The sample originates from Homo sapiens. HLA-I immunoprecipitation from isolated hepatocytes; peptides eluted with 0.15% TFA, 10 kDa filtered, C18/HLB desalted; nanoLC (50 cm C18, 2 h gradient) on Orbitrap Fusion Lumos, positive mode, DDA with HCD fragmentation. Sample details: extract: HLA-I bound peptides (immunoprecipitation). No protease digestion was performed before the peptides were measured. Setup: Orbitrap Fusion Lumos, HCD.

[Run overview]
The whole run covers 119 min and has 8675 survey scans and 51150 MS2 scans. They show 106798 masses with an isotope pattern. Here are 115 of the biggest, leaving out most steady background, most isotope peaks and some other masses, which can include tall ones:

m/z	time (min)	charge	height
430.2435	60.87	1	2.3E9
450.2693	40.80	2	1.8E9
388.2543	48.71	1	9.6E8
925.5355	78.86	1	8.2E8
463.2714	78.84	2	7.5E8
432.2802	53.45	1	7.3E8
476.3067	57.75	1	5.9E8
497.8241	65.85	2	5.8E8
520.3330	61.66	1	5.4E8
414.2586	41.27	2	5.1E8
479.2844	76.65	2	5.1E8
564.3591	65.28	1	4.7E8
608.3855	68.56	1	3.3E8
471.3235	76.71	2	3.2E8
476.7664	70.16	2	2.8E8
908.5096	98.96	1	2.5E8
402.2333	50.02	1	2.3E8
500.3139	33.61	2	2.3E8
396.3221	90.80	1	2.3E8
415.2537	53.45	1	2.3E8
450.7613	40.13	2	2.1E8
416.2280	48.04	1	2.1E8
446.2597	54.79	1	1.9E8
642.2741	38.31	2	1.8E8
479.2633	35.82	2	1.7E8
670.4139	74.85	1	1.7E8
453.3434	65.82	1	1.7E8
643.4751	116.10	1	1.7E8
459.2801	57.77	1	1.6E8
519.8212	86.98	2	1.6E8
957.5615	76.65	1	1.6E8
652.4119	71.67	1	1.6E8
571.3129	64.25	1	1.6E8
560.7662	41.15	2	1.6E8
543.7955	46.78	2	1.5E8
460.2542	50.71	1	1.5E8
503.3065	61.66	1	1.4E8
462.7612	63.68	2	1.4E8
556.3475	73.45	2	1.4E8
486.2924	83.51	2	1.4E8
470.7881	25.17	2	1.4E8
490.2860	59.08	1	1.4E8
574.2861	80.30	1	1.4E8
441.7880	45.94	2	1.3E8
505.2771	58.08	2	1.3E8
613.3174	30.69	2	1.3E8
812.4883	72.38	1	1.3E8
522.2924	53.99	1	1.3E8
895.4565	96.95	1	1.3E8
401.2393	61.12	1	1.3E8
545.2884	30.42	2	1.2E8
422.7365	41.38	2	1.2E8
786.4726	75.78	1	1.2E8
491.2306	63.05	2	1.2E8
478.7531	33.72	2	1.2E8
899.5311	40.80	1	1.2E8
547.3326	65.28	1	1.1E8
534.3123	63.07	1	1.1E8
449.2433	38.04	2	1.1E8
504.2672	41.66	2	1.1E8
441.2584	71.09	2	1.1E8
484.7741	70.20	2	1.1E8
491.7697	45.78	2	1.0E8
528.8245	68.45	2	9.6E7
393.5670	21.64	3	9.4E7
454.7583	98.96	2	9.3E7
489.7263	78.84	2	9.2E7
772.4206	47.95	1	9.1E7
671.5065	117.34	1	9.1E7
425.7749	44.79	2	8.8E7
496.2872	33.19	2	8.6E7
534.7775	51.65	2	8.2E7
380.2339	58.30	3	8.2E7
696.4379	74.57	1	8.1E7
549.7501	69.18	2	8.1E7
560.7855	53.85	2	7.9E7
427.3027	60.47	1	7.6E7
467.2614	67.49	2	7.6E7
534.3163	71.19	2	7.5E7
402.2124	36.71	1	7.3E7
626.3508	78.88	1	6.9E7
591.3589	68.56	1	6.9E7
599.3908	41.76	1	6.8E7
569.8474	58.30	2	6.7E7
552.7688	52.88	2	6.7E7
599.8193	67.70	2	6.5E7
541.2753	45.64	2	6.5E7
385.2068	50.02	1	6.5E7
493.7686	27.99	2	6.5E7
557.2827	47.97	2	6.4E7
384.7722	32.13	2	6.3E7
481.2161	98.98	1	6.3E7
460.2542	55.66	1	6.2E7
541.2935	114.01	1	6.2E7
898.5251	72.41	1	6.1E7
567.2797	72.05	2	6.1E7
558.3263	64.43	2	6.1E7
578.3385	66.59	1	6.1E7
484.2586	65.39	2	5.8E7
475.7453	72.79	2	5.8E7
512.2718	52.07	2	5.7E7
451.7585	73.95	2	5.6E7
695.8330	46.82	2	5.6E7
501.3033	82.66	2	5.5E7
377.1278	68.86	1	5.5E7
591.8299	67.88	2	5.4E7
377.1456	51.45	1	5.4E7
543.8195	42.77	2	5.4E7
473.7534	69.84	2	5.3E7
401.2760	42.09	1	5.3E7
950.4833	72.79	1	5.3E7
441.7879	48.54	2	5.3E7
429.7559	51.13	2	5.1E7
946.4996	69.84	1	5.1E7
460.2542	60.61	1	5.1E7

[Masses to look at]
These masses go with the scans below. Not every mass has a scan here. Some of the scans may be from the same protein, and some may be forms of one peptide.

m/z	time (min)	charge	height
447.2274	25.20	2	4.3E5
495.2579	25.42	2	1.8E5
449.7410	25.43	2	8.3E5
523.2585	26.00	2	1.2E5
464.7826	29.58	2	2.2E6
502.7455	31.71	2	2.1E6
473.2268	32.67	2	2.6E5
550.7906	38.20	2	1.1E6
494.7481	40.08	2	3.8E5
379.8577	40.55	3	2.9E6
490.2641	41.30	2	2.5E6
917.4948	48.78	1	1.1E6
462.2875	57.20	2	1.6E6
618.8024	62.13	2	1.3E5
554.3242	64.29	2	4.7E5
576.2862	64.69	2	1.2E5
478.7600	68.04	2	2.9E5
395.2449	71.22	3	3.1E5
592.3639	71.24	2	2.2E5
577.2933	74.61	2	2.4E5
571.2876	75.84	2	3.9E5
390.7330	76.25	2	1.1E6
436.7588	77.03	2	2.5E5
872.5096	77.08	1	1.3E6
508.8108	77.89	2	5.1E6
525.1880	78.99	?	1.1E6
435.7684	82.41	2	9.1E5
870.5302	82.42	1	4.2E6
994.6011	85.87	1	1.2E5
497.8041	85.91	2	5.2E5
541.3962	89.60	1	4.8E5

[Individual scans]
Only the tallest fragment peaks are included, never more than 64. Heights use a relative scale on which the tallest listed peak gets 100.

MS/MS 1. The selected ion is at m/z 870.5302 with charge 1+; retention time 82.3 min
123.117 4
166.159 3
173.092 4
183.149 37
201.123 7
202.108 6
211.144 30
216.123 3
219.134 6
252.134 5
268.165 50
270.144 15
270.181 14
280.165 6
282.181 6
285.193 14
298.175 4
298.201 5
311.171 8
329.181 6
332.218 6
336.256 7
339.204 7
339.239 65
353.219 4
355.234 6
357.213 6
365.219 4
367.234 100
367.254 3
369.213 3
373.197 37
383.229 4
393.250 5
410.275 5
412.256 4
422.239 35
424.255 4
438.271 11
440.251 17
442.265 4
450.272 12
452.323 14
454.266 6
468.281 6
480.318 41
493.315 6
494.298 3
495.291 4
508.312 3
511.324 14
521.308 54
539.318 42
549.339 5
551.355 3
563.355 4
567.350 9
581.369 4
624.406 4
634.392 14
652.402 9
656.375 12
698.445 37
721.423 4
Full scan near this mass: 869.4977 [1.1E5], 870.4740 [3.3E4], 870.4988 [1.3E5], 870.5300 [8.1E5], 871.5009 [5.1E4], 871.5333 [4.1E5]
Candidate peptides:
1) TAPIGVISL: confident
Source protein: Fatty acid hydroxylase domain-containing protein 2 (FAXDC2, Q96IV6)
Peak labels: 173.092 b2+, 201.123 y2-H2O+, 219.134 y2+, 268.165 int(PIG), 270.144 b3+, 270.181 int(IGV), 282.181 int(API), 332.218 y3+, 339.204 int(APIG), 355.234 a4+, 357.213 int(GVIS), 365.219 b4-H2O+, 367.234 int(PIGV), 383.229 b4+, 412.256 a5+, 422.239 b5-H2O+, 440.251 b5+, 480.318 int(PIGVI), 511.324 a6+, 521.308 b6-H2O+, 539.318 b6+, 567.350 int(PIGVIS), 624.406 a7+, 634.392 b7-H2O+, 652.402 b7+, 698.445 y7+, 721.423 b8-H2O+

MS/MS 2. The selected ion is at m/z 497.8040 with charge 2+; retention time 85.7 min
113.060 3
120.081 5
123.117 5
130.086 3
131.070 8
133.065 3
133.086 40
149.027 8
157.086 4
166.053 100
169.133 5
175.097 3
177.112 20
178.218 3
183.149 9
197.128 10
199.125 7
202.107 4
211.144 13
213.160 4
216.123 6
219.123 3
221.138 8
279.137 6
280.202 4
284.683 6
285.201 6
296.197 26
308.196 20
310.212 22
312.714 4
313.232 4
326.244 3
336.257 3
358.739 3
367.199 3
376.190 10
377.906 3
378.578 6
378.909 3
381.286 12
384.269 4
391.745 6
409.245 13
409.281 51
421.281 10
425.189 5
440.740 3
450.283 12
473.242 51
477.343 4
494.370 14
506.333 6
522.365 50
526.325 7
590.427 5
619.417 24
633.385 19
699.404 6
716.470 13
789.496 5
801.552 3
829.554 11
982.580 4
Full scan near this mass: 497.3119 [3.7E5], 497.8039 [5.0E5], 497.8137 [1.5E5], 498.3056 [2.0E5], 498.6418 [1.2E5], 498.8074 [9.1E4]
Candidate peptides:
1) LPVVLPPIM[Oxidation]: confident
Source protein: Intersectin-2 (ITSN2, Q9NZM3)
Peak labels: 166.053 y1+, 169.133 int(PV-CO), 183.149 a2+, 197.128 int(PV), 211.144 b2+, 213.160 int(VL), 279.137 y2+, 296.197 int(PVV), 308.196 int(LPP), 310.212 b3+, 376.190 y3+, 381.286 a4+, 409.245 y4-CH4SO+, 409.281 b4+, 421.281 int(LPPI), 473.242 y4+, 494.370 a5+, 506.333 int(PVVLP), 522.365 b5+, 619.417 b6+, 716.470 b7+, 829.554 b8+

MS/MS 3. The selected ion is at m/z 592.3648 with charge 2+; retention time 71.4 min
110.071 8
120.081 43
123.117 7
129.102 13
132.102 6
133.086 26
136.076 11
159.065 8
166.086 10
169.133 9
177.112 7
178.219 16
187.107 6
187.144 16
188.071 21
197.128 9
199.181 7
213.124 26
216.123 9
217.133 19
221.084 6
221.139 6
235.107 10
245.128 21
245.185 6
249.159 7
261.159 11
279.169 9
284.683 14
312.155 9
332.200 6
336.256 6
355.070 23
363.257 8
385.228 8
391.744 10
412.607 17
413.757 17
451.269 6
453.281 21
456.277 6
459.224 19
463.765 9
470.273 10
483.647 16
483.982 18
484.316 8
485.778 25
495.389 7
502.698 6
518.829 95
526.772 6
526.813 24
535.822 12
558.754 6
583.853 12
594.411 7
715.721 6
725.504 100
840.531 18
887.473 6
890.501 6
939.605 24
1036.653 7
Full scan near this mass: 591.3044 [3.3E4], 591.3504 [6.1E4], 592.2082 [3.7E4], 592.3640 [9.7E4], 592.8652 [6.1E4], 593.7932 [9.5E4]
Candidate peptides:
1) FPVDPRKVLI: confident
Source protein: BTB/POZ domain-containing protein KCTD3 (KCTD3, Q9Y597)
Peak labels: 120.081 immonium F, 132.102 y1+, 169.133 int(PV-CO), 197.128 int(PV), 217.133 a2+, 245.128 b2+, 245.185 y2+, 312.155 int(PVD), 363.257 y6++, 459.224 b4+, 470.273 b8++, 518.829 y9++, 526.813 b9++, 583.853 prec-NH3++, 594.411 int(PRKVL), 725.504 y6+, 840.531 y7+, 939.605 y8+, 1036.653 y9+

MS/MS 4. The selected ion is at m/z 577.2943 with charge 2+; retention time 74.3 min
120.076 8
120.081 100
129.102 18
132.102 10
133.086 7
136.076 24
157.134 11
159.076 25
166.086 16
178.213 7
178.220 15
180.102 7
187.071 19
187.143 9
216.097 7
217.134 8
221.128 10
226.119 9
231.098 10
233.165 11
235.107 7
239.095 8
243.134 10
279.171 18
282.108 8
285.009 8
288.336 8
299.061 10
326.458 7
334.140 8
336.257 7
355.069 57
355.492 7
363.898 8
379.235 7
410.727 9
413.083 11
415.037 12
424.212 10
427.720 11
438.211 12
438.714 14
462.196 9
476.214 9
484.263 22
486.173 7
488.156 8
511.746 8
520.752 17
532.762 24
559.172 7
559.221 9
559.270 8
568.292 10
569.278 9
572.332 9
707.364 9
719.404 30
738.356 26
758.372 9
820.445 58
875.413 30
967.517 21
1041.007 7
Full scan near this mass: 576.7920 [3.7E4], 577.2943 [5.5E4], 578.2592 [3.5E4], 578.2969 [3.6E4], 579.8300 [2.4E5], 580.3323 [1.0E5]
Candidate peptides:
1) DAFTFRHFL: confident
Source protein: Kelch-like protein 26 (KLHL26, Q53HC5)
Peak labels: 120.081 immonium F, 132.102 y1+, 159.076 a2+, 187.071 b2+, 279.171 y2+, 334.140 b3+, 410.727 y6++, 438.211 b7++, 484.263 y7++, 511.746 b8++, 568.292 prec-H2O++, 572.332 y4+, 719.404 y5+, 738.356 b6+, 820.445 y6+, 875.413 b7+, 967.517 y7+

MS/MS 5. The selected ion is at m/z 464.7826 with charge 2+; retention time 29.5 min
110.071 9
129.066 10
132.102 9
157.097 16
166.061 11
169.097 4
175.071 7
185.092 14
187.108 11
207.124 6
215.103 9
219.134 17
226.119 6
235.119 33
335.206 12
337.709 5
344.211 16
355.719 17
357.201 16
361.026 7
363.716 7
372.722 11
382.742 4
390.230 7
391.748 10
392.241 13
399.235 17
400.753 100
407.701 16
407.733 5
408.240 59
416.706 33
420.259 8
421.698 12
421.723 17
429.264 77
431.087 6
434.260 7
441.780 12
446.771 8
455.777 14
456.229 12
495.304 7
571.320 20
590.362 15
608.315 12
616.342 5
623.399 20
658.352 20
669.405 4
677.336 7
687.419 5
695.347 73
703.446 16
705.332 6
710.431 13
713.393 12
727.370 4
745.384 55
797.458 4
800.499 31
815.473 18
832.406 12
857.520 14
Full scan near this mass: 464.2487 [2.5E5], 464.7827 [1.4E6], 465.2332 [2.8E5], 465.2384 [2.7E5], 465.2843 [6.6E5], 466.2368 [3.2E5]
Candidate peptides:
1) AGPLRKSSL: confident
Source protein: Rho GTPase-activating protein 4 (ARHGAP4, P98171)
Peak labels: 129.066 b2+, 132.102 y1+, 175.071 int(SS), 219.134 y2+, 226.119 b3+, 355.719 b7++, 390.230 b8-H2O++, 391.748 y7-H2O++, 392.241 y7-NH3++, 399.235 b8++, 400.753 y7++, 420.259 y8-H2O++, 429.264 y8++, 434.260 y4+, 455.777 prec-H2O++, 495.304 b5+, 590.362 y5+, 623.399 b6+, 669.405 int(PLRKSS), 703.446 y6+, 710.431 b7+, 797.458 b8+, 800.499 y7+, 857.520 y8+

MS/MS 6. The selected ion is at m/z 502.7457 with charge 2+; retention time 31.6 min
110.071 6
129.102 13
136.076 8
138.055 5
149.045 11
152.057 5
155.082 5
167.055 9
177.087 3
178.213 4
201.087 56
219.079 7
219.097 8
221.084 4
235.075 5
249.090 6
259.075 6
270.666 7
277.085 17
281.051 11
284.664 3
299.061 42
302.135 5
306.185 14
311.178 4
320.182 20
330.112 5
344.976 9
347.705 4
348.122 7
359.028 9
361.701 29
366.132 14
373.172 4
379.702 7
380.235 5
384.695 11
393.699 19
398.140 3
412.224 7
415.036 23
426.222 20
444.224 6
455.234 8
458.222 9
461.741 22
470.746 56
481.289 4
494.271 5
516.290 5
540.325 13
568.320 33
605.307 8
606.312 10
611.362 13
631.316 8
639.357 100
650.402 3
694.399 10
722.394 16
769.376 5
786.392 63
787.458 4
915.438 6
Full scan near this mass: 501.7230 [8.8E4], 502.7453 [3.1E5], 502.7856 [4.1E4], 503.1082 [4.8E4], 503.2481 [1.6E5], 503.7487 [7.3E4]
Candidate peptides:
1) SPRNLAM[Oxidation]EA: confident
Source protein: Eukaryotic translation initiation factor 3 subunit D (EIF3D, O15371)
Peak labels: 201.087 y2-H2O+, 219.079 int(AM[Oxidation]), 219.097 y2+, 249.090 int(M[Oxidation]E-CO), 259.075 int(M[Oxidation]E-H2O), 277.085 int(M[Oxidation]E), 284.664 b5++, 302.135 y3-CH4SO+, 311.178 b6-H2O++, 320.182 b6++, 348.122 y3-H2O+, 366.132 y3+, 373.172 y4-CH4SO+, 384.695 b7-H2O++, 393.699 b7++, 455.234 b4+, 458.222 b8++, 470.746 prec-CH4SO++, 481.289 int(PRNL), 540.325 a5+, 568.320 b5+, 611.362 a6+, 639.357 b6+, 722.394 b7-CH4SO+, 786.392 b7+, 915.438 b8+

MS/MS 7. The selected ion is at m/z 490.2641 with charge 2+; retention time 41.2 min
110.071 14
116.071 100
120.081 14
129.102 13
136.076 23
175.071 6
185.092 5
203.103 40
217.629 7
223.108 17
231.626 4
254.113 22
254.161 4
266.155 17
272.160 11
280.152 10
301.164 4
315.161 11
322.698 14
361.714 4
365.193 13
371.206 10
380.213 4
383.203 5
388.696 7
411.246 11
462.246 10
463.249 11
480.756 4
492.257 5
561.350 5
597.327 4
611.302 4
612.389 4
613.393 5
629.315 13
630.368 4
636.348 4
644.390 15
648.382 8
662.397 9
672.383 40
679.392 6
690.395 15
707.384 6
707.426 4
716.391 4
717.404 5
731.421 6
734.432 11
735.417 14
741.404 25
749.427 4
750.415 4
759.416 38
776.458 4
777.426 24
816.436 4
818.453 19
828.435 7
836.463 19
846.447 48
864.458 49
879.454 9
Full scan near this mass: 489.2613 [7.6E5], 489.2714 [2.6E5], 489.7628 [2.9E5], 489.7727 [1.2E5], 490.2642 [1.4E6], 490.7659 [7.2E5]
Candidate peptides:
1) EPRPPISSP: confident
Source protein: Rab11 family-interacting protein 1 (RAB11FIP1, Q6WKZ4)
Peak labels: 116.071 y1+, 175.071 int(SS), 185.092 y2-H2O+, 203.103 y2+, 231.626 b4-H2O++, 254.161 int(PR), 280.152 b5-H2O++, 365.193 b3-H2O+, 380.213 b7-H2O++, 383.203 b3+, 462.246 b4-H2O+, 561.350 int(PRPPI), 597.327 y6+, 648.382 int(PRPPIS), 662.397 a6+, 672.383 b6-H2O+, 690.395 b6+, 735.417 y7-H2O+, 749.427 a7+, 759.416 b7-H2O+, 777.426 b7+, 836.463 a8+, 846.447 b8-H2O+, 864.458 b8+

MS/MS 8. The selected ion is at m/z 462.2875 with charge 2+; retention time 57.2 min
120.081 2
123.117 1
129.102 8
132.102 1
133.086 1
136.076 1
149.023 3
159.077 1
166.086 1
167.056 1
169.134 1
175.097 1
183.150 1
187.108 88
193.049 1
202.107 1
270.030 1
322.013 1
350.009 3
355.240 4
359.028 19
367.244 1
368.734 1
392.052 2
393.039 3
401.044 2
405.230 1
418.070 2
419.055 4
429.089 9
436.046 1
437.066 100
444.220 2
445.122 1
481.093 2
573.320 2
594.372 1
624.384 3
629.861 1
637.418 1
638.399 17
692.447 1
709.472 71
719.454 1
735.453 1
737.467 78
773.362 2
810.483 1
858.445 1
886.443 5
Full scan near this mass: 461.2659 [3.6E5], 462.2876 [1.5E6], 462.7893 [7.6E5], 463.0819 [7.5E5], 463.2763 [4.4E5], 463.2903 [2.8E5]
Candidate peptides:
1) LPRLTGVPA: confident
Source protein: Peroxisomal bifunctional enzyme (EHHADH, Q08426)
Peak labels: 159.077 int(TG), 183.150 a2+, 187.108 y2+, 367.244 b3+, 624.384 int(PRLTGV), 638.399 b6+, 709.472 a7+, 719.454 b7-H2O+, 737.467 b7+, 810.483 y8+

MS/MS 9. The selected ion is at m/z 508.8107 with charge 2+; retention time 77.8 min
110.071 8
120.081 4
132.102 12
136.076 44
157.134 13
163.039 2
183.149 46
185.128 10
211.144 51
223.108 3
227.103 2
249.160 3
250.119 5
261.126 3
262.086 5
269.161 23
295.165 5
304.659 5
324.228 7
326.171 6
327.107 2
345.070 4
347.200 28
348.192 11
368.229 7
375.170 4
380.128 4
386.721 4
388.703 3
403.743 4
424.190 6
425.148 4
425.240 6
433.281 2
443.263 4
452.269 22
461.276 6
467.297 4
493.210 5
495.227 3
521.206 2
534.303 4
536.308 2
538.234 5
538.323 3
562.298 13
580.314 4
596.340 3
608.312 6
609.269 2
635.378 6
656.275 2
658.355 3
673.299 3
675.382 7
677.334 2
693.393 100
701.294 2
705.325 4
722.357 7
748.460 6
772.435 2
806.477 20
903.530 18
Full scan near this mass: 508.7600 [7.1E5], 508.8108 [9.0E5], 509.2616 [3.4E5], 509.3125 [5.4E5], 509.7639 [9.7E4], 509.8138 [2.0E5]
Candidate peptides:
1) IPLPEVVHI: confident
Source protein: G-protein coupled receptor 182 (GPR182, O15218)
Peak labels: 110.071 immonium H, 132.102 y1+, 183.149 a2+, 211.144 b2+, 227.103 int(PE), 269.161 y2+, 324.228 b3+, 326.171 int(PEV), 347.200 y6++, 368.229 y3+, 403.743 y7++, 425.240 int(PEVV), 443.263 b8++, 452.269 y8++, 467.297 y4+, 536.308 int(PLPEV), 562.298 int(PEVVH), 596.340 y5+, 635.378 int(PLPEVV), 675.382 y6-H2O+, 693.393 y6+, 748.460 b7+, 806.477 y7+, 903.530 y8+

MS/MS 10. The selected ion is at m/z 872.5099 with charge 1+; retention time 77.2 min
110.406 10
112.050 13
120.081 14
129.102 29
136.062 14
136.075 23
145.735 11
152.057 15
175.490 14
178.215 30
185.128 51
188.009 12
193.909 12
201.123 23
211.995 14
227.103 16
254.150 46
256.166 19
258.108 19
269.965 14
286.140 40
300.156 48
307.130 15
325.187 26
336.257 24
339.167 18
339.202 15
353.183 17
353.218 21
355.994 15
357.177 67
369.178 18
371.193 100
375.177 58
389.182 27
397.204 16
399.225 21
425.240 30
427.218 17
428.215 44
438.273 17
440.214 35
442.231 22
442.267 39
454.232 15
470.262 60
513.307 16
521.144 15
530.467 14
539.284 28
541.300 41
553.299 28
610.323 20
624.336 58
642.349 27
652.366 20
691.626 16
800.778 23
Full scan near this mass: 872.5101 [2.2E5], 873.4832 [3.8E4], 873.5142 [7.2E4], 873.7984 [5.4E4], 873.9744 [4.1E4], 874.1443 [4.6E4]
Candidate peptides:
1) ALADVATVL: fairly confident
Source protein: Nicastrin (NCSTN, Q92542)
Peak labels: 185.128 b2+, 256.166 b3+, 286.140 int(ADV), 300.156 int(LAD), 353.183 b4-H2O+, 357.177 int(ADVA), 371.193 b4+, 399.225 int(LADV), 442.267 a5+, 470.262 b5+, 513.307 a6+, 541.300 b6+, 624.336 b7-H2O+, 642.349 b7+

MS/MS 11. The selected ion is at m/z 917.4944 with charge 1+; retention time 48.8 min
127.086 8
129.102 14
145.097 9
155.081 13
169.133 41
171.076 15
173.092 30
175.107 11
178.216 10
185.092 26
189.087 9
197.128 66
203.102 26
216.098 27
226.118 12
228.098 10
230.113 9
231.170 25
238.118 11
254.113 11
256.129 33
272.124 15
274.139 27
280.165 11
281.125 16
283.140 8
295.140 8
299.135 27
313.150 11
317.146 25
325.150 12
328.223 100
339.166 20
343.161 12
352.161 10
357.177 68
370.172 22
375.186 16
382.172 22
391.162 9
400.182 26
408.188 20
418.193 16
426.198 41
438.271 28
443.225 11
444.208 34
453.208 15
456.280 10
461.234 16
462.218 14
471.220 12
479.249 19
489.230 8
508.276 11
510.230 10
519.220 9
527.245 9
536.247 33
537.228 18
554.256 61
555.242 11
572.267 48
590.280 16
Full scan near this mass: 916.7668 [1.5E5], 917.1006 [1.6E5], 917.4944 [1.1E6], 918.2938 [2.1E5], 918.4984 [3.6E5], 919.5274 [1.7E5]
Candidate peptides:
1) TATTSQPVL: confident
Source protein: Active breakpoint cluster region-related protein (ABR, Q12979)
Peak labels: 145.097 a2+, 173.092 b2+, 231.170 y2+, 274.139 b3+, 295.140 int(SQP-H2O), 299.135 int(TSQ-H2O), 313.150 int(SQP), 317.146 int(TSQ), 328.223 y3+, 357.177 b4-H2O+, 375.186 b4+, 418.193 int(TTSQ), 438.271 y4-H2O+, 444.208 b5-H2O+, 456.280 y4+, 462.218 b5+, 572.267 b6-H2O+, 590.280 b6+

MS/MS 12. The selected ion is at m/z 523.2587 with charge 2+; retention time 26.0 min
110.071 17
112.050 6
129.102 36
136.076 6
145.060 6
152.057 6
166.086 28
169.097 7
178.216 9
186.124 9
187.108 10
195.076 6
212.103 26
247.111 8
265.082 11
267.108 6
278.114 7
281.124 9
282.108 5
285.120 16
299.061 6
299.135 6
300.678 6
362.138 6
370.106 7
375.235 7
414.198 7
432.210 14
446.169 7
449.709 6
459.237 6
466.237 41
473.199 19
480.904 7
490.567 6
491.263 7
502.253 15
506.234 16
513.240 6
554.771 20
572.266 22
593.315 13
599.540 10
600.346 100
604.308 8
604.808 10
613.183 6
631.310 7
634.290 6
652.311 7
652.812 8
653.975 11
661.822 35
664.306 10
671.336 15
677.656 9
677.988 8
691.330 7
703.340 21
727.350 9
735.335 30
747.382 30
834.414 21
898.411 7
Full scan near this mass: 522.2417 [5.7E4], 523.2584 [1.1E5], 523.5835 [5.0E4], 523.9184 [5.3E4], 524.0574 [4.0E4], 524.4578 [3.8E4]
Candidate peptides:
1) NPSM[Oxidation]PQRTV: confident
Source protein: 1-phosphatidylinositol 4,5-bisphosphate phosphodiesterase gamma-2 (PLCG2, P16885)
Peak labels: 195.076 b2-NH3+, 212.103 b2+, 281.124 b3-H2O+, 282.108 b3-NH3+, 299.135 b3+, 300.678 y5++, 375.235 y3+, 414.198 b7++, 446.169 b4+, 466.237 y8++, 491.263 prec-CH4SO++, 600.346 y5+, 747.382 y6+, 834.414 y7+

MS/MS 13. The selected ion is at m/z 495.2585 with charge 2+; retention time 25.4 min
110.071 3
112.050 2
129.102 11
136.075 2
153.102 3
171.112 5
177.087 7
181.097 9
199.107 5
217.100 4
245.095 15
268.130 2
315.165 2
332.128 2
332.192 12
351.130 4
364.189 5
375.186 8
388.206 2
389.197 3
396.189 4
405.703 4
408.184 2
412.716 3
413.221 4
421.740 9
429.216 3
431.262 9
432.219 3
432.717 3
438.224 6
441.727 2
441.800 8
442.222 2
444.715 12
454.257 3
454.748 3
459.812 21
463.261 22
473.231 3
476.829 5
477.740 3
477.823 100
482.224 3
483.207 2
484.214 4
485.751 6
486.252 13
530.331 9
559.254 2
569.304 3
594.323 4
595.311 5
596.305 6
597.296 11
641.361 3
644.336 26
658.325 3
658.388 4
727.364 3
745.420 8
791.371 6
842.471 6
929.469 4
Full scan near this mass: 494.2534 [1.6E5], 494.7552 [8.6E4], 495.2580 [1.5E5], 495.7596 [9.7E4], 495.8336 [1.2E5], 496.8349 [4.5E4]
Candidate peptides:
1) M[Oxidation]PSQVVKGGA: confident
Source protein: EH domain-containing protein 1 (EHD1, Q9H4M9)
Peak labels: 181.097 b2-CH4SO+, 217.100 a2+, 245.095 b2+, 268.130 b3-CH4SO+, 315.165 y4-NH3+, 332.128 b3+, 332.192 y4+, 396.189 b4-CH4SO+, 413.221 b8-H2O++, 421.740 y9++, 431.262 y5+, 441.727 b9-H2O++, 442.222 b9-NH3++, 463.261 prec-CH4SO++, 486.252 prec-H2O++, 530.331 y6+, 559.254 b5+, 594.323 b6-CH4SO+, 641.361 y7-NH3+, 658.325 b6+, 658.388 y7+, 745.420 y8+, 842.471 y9+

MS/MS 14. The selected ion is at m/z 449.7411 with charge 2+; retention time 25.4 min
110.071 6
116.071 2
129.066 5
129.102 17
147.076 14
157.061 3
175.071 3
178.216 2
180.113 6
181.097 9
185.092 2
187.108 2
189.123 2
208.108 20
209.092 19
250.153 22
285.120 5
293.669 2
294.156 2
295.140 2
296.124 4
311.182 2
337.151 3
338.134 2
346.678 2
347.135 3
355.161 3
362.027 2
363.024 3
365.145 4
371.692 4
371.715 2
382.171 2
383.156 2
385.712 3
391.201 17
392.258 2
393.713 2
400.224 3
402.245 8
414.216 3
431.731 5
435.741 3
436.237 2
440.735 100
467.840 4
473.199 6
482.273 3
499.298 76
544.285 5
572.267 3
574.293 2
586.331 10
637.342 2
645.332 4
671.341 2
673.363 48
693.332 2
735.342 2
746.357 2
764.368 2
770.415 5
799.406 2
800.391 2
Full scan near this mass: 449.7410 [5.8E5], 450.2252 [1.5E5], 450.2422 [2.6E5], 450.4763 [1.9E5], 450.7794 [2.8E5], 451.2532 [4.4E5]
Candidate peptides:
1) QPSSPGRAV: confident
Source protein: Sodium-dependent phosphate transport protein 3 (SLC17A2, O00624)
Peak labels: 147.076 int(SS-CO), 157.061 int(SS-H2O), 175.071 int(SS), 185.092 int(PS), 189.123 y2+, 208.108 b2-H2O+, 209.092 b2-NH3+, 250.153 y5++, 293.669 y6++, 295.140 b3-H2O+, 296.124 b3-NH3+, 311.182 int(PGR), 346.678 b7-H2O++, 382.171 b4-H2O+, 383.156 b4-NH3+, 385.712 y8++, 391.201 b8++, 402.245 y4+, 440.735 prec-H2O++, 482.273 y5-NH3+, 499.298 y5+, 586.331 y6+, 673.363 y7+, 693.332 b7-NH3+, 764.368 b8-NH3+, 770.415 y8+

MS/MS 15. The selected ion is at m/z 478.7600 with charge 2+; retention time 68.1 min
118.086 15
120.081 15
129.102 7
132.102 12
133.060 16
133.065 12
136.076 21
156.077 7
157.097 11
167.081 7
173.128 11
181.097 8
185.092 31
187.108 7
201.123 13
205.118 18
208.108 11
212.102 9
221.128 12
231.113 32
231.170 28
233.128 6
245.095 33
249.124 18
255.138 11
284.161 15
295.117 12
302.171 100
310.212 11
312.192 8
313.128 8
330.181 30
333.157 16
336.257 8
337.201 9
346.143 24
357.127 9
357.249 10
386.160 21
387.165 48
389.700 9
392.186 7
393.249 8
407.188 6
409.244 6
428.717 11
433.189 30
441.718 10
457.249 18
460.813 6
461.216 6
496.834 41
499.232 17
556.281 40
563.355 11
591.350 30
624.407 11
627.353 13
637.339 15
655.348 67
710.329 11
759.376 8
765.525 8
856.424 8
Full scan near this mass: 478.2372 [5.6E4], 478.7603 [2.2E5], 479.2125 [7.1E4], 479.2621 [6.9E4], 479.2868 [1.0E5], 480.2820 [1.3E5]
Candidate peptides:
1) M[Oxidation]PTPLVPSV: confident
Source protein: Intersectin-2 (ITSN2, Q9NZM3)
Peak labels: 118.086 y1+, 181.097 b2-CH4SO+, 187.108 y2-H2O+, 205.118 y2+, 245.095 b2+, 284.161 y3-H2O+, 302.171 y3+, 310.212 int(PLV), 312.192 int(TPL), 346.143 b3+, 409.244 int(PTPL), 556.281 b5+, 591.350 b6-CH4SO+, 627.353 a6+, 637.339 b6-H2O+, 655.348 b6+

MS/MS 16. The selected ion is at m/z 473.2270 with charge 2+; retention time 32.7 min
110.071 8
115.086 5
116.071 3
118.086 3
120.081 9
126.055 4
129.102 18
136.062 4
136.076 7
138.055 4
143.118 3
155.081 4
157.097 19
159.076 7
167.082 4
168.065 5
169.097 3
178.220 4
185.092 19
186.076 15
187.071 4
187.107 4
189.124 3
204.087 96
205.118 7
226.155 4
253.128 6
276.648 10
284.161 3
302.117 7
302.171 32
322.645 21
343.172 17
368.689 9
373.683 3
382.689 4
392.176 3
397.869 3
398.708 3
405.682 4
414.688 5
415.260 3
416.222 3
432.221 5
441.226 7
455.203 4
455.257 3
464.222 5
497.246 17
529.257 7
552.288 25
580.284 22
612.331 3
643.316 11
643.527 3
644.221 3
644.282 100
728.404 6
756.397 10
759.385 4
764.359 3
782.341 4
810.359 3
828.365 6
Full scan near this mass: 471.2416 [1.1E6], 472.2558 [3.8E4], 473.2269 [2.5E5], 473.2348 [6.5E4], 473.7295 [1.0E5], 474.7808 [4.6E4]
Candidate peptides:
1) DARPGM[Oxidation]PSV: confident
Source protein: RNA-binding protein 12 (RBM12, Q9NTZ6)
Peak labels: 118.086 y1+, 159.076 a2+, 187.071 b2+, 187.107 y2-H2O+, 205.118 y2+, 284.161 y3-H2O+, 302.117 int(PGM[Oxidation]), 302.171 y3+, 322.645 b6++, 343.172 b3+, 405.682 b8-H2O++, 414.688 b8++, 441.226 prec-CH4SO++, 464.222 prec-H2O++, 497.246 b5+, 580.284 b6-CH4SO+, 644.282 b6+, 759.385 y7+, 810.359 b8-H2O+, 828.365 b8+

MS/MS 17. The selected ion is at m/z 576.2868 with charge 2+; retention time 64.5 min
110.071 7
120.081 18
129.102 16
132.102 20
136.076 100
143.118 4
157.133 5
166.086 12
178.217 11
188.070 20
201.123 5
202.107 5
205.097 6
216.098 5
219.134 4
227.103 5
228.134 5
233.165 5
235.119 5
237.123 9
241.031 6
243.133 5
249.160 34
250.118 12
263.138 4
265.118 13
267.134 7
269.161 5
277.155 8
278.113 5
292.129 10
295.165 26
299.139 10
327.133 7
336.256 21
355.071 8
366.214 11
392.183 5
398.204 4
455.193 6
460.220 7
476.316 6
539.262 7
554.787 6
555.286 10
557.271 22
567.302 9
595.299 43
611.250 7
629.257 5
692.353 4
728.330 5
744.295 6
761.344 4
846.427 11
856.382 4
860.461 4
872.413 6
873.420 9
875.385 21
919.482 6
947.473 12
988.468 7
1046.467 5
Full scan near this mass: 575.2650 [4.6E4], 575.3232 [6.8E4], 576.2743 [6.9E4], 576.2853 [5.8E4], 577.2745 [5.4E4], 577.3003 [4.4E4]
Candidate peptides:
1) RYFQPPGTW: leaning
Source protein: 60S ribosomal export protein NMD3 (NMD3, Q96D46), if the peptide is right
Peak labels: 120.081 immonium F, 136.076 immonium Y, 205.097 y1+, 460.220 y4+, 539.262 y5-H2O+, 557.271 y5+, 567.302 a4+, 595.299 b4+, 692.353 b5+, 846.427 b7+, 919.482 a8+, 947.473 b8+
Probably co-isolated: YYQSSVQYL (2+, m/z 575.78): 132.102 y1+, 295.165 y2+, 327.133 b2+, 455.193 b3+, 629.257 b5+, 728.330 b6+, 856.382 b7+

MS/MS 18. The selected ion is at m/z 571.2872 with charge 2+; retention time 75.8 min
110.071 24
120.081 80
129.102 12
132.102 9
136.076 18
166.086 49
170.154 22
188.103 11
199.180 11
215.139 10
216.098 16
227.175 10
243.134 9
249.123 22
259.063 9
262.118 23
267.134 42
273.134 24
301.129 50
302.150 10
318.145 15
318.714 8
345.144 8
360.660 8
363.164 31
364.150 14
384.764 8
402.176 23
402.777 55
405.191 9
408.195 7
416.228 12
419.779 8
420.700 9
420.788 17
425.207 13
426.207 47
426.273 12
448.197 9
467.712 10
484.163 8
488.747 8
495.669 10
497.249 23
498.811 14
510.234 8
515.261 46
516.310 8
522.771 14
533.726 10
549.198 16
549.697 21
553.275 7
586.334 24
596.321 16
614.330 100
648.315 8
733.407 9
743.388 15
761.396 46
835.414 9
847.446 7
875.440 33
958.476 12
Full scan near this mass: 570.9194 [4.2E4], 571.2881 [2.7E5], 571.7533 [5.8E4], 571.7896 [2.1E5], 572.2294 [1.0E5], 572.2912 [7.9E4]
Candidate peptides:
1) HYTIVFNTF: confident
Source protein: Plasma membrane calcium-transporting ATPase 1 (ATP2B1, P20020) (or a close relative)
Peak labels: 110.071 immonium H, 120.081 immonium F, 136.076 immonium Y, 166.086 y1+, 188.103 int(NT-CO), 215.139 int(TI), 216.098 int(NT), 249.123 y2-H2O+, 262.118 int(FN), 267.134 y2+, 273.134 a2+, 301.129 b2+, 363.164 y3-H2O+, 364.150 y3-NH3+, 402.176 b3+, 488.747 b8++, 497.249 b4-H2O+, 510.234 y4-H2O+, 515.261 b4+, 586.334 a5+, 596.321 b5-H2O+, 614.330 b5+, 733.407 a6+, 743.388 b6-H2O+, 761.396 b6+, 847.446 a7+, 875.440 b7+, 958.476 b8-H2O+

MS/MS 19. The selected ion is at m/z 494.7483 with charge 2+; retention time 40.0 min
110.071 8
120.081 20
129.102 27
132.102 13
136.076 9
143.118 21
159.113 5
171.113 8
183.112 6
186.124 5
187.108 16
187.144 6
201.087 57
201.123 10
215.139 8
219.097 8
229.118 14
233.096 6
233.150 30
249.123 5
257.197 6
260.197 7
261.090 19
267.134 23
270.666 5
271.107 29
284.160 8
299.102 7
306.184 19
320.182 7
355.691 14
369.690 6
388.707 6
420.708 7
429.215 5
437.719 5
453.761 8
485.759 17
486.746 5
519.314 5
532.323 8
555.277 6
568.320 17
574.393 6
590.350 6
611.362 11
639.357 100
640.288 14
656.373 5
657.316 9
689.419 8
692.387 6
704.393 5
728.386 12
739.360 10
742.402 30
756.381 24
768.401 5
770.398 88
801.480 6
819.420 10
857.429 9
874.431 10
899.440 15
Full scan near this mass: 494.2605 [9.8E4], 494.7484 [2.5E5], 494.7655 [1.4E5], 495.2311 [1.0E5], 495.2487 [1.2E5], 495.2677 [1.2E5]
Compared with scan 6, this peptide measures about 15.99 Da lighter. Recurring here: that scan's b5+, b6+, b6++ and y2+. Moved by the same mass: that scan's b7+ to 770.398, b8+ to 899.440.
Candidate peptides:
1) SPRNLAMEA: fairly confident
Source protein: Eukaryotic translation initiation factor 3 subunit D (EIF3D, O15371)
Peak labels: 201.087 y2-H2O+, 219.097 y2+, 320.182 b6++, 568.320 b5+, 611.362 a6+, 639.357 b6+, 742.402 a7+, 770.398 b7+, 899.440 b8+

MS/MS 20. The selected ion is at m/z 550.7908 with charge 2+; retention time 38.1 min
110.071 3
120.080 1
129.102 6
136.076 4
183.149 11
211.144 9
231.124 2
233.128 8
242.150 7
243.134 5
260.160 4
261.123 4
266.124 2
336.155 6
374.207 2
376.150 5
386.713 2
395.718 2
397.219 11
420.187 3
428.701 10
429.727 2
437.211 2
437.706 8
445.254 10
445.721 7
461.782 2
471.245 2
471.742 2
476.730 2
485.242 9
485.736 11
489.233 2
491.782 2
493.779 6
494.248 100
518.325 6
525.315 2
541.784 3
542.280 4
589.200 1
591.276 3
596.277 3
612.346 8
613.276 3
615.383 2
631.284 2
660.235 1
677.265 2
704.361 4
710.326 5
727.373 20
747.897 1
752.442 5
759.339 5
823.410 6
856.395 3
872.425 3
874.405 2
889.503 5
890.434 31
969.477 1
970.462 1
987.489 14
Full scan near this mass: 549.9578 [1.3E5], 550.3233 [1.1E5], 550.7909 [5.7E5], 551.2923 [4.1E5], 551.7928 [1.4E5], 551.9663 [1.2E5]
Candidate peptides:
1) LPYDSKHQI: confident
Source protein: Tyrosine-protein phosphatase non-receptor type 22 (PTPN22, Q9Y2R2)
Peak labels: 110.071 immonium H, 136.076 immonium Y, 183.149 a2+, 211.144 b2+, 233.128 int(PY-CO), 242.150 y2-H2O+, 243.134 y2-NH3+, 260.160 y2+, 261.123 int(PY), 266.124 int(HQ), 374.207 b3+, 376.150 int(PYD), 397.219 y3+, 437.211 y7-NH3++, 445.721 y7++, 476.730 b8-NH3++, 485.242 b8++, 485.736 y8-NH3++, 489.233 b4+, 494.248 y8++, 525.315 y4+, 541.784 prec-H2O++, 542.280 prec-NH3++, 591.276 int(PYDSK), 612.346 y5+, 704.361 b6+, 727.373 y6+, 823.410 b7-H2O+, 872.425 y7-H2O+, 890.434 y7+, 969.477 b8+, 970.462 y8-NH3+, 987.489 y8+

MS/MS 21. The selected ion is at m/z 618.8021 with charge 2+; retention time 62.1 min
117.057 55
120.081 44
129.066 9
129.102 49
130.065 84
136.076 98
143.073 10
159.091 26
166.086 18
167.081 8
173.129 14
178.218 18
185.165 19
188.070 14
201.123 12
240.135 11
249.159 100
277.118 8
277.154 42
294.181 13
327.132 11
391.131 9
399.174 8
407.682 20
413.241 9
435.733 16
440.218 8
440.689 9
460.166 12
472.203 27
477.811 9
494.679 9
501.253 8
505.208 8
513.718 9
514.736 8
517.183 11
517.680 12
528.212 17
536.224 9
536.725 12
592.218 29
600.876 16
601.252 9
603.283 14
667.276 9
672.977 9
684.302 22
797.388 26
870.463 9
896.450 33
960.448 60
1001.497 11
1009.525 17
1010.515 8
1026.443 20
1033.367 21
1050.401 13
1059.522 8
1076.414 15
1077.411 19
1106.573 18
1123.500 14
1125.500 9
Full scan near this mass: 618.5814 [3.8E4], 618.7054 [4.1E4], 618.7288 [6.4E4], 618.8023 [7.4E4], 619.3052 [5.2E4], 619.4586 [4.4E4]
Candidate peptides:
1) IYYIDM[Oxidation]QKF: confident
Source protein: BTB/POZ domain-containing protein KCTD3 (KCTD3, Q9Y597)
Peak labels: 120.081 immonium F, 136.076 immonium Y, 166.086 y1+, 249.159 a2+, 277.154 b2+, 294.181 y2+, 391.131 int(DM[Oxidation]Q), 440.218 b3+, 667.276 y5-NH3+, 684.302 y5+, 797.388 y6+, 896.450 y7-CH4SO+, 960.448 y7+

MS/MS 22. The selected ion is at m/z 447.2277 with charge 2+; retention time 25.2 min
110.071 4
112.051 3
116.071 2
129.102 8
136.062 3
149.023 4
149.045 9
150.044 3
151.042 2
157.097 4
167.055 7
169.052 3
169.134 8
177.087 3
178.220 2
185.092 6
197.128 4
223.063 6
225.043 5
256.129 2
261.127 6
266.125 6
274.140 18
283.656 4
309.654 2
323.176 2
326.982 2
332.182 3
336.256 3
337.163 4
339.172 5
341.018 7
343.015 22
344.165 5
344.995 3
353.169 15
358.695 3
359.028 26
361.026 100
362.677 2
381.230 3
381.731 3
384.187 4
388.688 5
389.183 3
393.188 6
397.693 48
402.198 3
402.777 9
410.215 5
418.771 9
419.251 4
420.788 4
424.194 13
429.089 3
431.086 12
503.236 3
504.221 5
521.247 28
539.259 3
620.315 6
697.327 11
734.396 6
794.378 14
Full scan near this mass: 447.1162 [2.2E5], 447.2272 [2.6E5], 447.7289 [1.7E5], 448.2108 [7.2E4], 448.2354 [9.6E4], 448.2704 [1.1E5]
Candidate peptides:
1) VPSAHQPSA: confident
Source protein: E3 ubiquitin-protein ligase ZNRF2 (ZNRF2, Q8NHG8)
Peak labels: 110.071 immonium H, 169.134 a2+, 177.087 y2+, 197.128 b2+, 256.129 y3-H2O+, 261.127 y5-H2O++, 274.140 y3+, 337.163 int(AHQ), 384.187 y4-H2O+, 388.688 y8-H2O++, 389.183 y8-NH3++, 393.188 int(PSAH), 397.693 y8++, 402.198 y4+, 424.194 int(SAHQ), 521.247 y5-H2O+, 539.259 y5+, 620.315 b6+, 697.327 y7+, 794.378 y8+

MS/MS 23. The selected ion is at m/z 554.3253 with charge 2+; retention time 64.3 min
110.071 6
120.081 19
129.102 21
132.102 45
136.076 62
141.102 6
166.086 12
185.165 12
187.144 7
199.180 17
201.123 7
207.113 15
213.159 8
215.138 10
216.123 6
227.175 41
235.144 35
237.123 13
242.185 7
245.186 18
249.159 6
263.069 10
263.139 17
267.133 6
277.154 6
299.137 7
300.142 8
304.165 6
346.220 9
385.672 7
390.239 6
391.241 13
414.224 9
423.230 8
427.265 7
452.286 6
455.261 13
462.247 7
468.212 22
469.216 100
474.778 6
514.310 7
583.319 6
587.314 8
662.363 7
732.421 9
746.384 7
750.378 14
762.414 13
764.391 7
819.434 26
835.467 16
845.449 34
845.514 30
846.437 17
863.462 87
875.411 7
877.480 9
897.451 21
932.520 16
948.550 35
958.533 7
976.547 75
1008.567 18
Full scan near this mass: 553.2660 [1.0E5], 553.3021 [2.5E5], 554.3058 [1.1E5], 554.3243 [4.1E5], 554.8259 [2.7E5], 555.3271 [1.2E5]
Candidate peptides:
1) VYLRETTLI: confident
Source protein: ATP-dependent RNA helicase DHX29 (DHX29, Q7Z478)
Peak labels: 132.102 y1+, 136.076 immonium Y, 187.144 int(TL-CO), 215.138 int(TL), 227.175 y2-H2O+, 235.144 a2+, 245.186 y2+, 249.159 int(YL-CO), 263.139 b2+, 277.154 int(YL), 423.230 b7-H2O++, 514.310 b4-H2O+, 732.421 y6+, 762.414 b6+, 835.467 a7+, 845.449 b7-H2O+, 845.514 y7+, 846.437 b7-NH3+, 863.462 b7+, 948.550 a8+, 958.533 b8-H2O+, 976.547 b8+, 1008.567 y8+

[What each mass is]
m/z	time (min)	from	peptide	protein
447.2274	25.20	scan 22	VPSAHQPSA	ZNRF2
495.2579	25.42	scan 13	M[Oxidation]PSQVVKGGA	EHD1
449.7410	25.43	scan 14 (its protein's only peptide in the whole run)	QPSSPGRAV	SLC17A2 (rests on one peptide)
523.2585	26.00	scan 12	NPSM[Oxidation]PQRTV	PLCG2
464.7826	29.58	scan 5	AGPLRKSSL	ARHGAP4
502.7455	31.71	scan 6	SPRNLAM[Oxidation]EA	EIF3D
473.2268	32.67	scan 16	DARPGM[Oxidation]PSV	RBM12
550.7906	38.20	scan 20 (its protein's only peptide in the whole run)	LPYDSKHQI	PTPN22 (rests on one peptide)
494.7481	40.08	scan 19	SPRNLAMEA	EIF3D
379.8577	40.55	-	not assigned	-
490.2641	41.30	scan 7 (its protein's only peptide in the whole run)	EPRPPISSP	RAB11FIP1 (rests on one peptide)
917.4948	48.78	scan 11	TATTSQPVL	ABR
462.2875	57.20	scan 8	LPRLTGVPA	EHHADH
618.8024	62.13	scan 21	IYYIDM[Oxidation]QKF	KCTD3
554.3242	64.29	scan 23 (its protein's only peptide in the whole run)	VYLRETTLI	DHX29 (rests on one peptide)
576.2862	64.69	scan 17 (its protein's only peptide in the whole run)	RYFQPPGTW (uncertain)	NMD3, if the peptide is right (rests on one peptide)
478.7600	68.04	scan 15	M[Oxidation]PTPLVPSV	ITSN2
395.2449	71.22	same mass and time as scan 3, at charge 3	FPVDPRKVLI	KCTD3
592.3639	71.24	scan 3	FPVDPRKVLI	KCTD3
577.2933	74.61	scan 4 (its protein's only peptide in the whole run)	DAFTFRHFL	KLHL26 (rests on one peptide)
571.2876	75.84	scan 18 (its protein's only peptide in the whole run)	HYTIVFNTF	ATP2B1 (or a close relative) (rests on one peptide)
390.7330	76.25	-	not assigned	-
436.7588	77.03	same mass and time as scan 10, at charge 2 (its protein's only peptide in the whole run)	ALADVATVL	NCSTN (rests on one peptide)
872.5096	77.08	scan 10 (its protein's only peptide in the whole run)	ALADVATVL	NCSTN (rests on one peptide)
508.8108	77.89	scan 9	IPLPEVVHI	GPR182
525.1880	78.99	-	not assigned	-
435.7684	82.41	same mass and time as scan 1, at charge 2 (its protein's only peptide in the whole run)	TAPIGVISL	FAXDC2 (rests on one peptide)
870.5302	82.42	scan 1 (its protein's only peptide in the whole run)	TAPIGVISL	FAXDC2 (rests on one peptide)
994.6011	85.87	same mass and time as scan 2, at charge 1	LPVVLPPIM[Oxidation]	ITSN2
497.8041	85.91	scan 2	LPVVLPPIM[Oxidation]	ITSN2
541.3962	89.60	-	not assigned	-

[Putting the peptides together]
- Scans 2 and 15: 2 peptides of Intersectin-2 (ITSN2, Q9NZM3). These scans cover residues 95-103 and 154-162 of its 1697 residues.
- Scans 3 and 21: 2 peptides of BTB/POZ domain-containing protein KCTD3 (KCTD3, Q9Y597). These scans cover residues 180-189 and 337-345 of its 815 residues.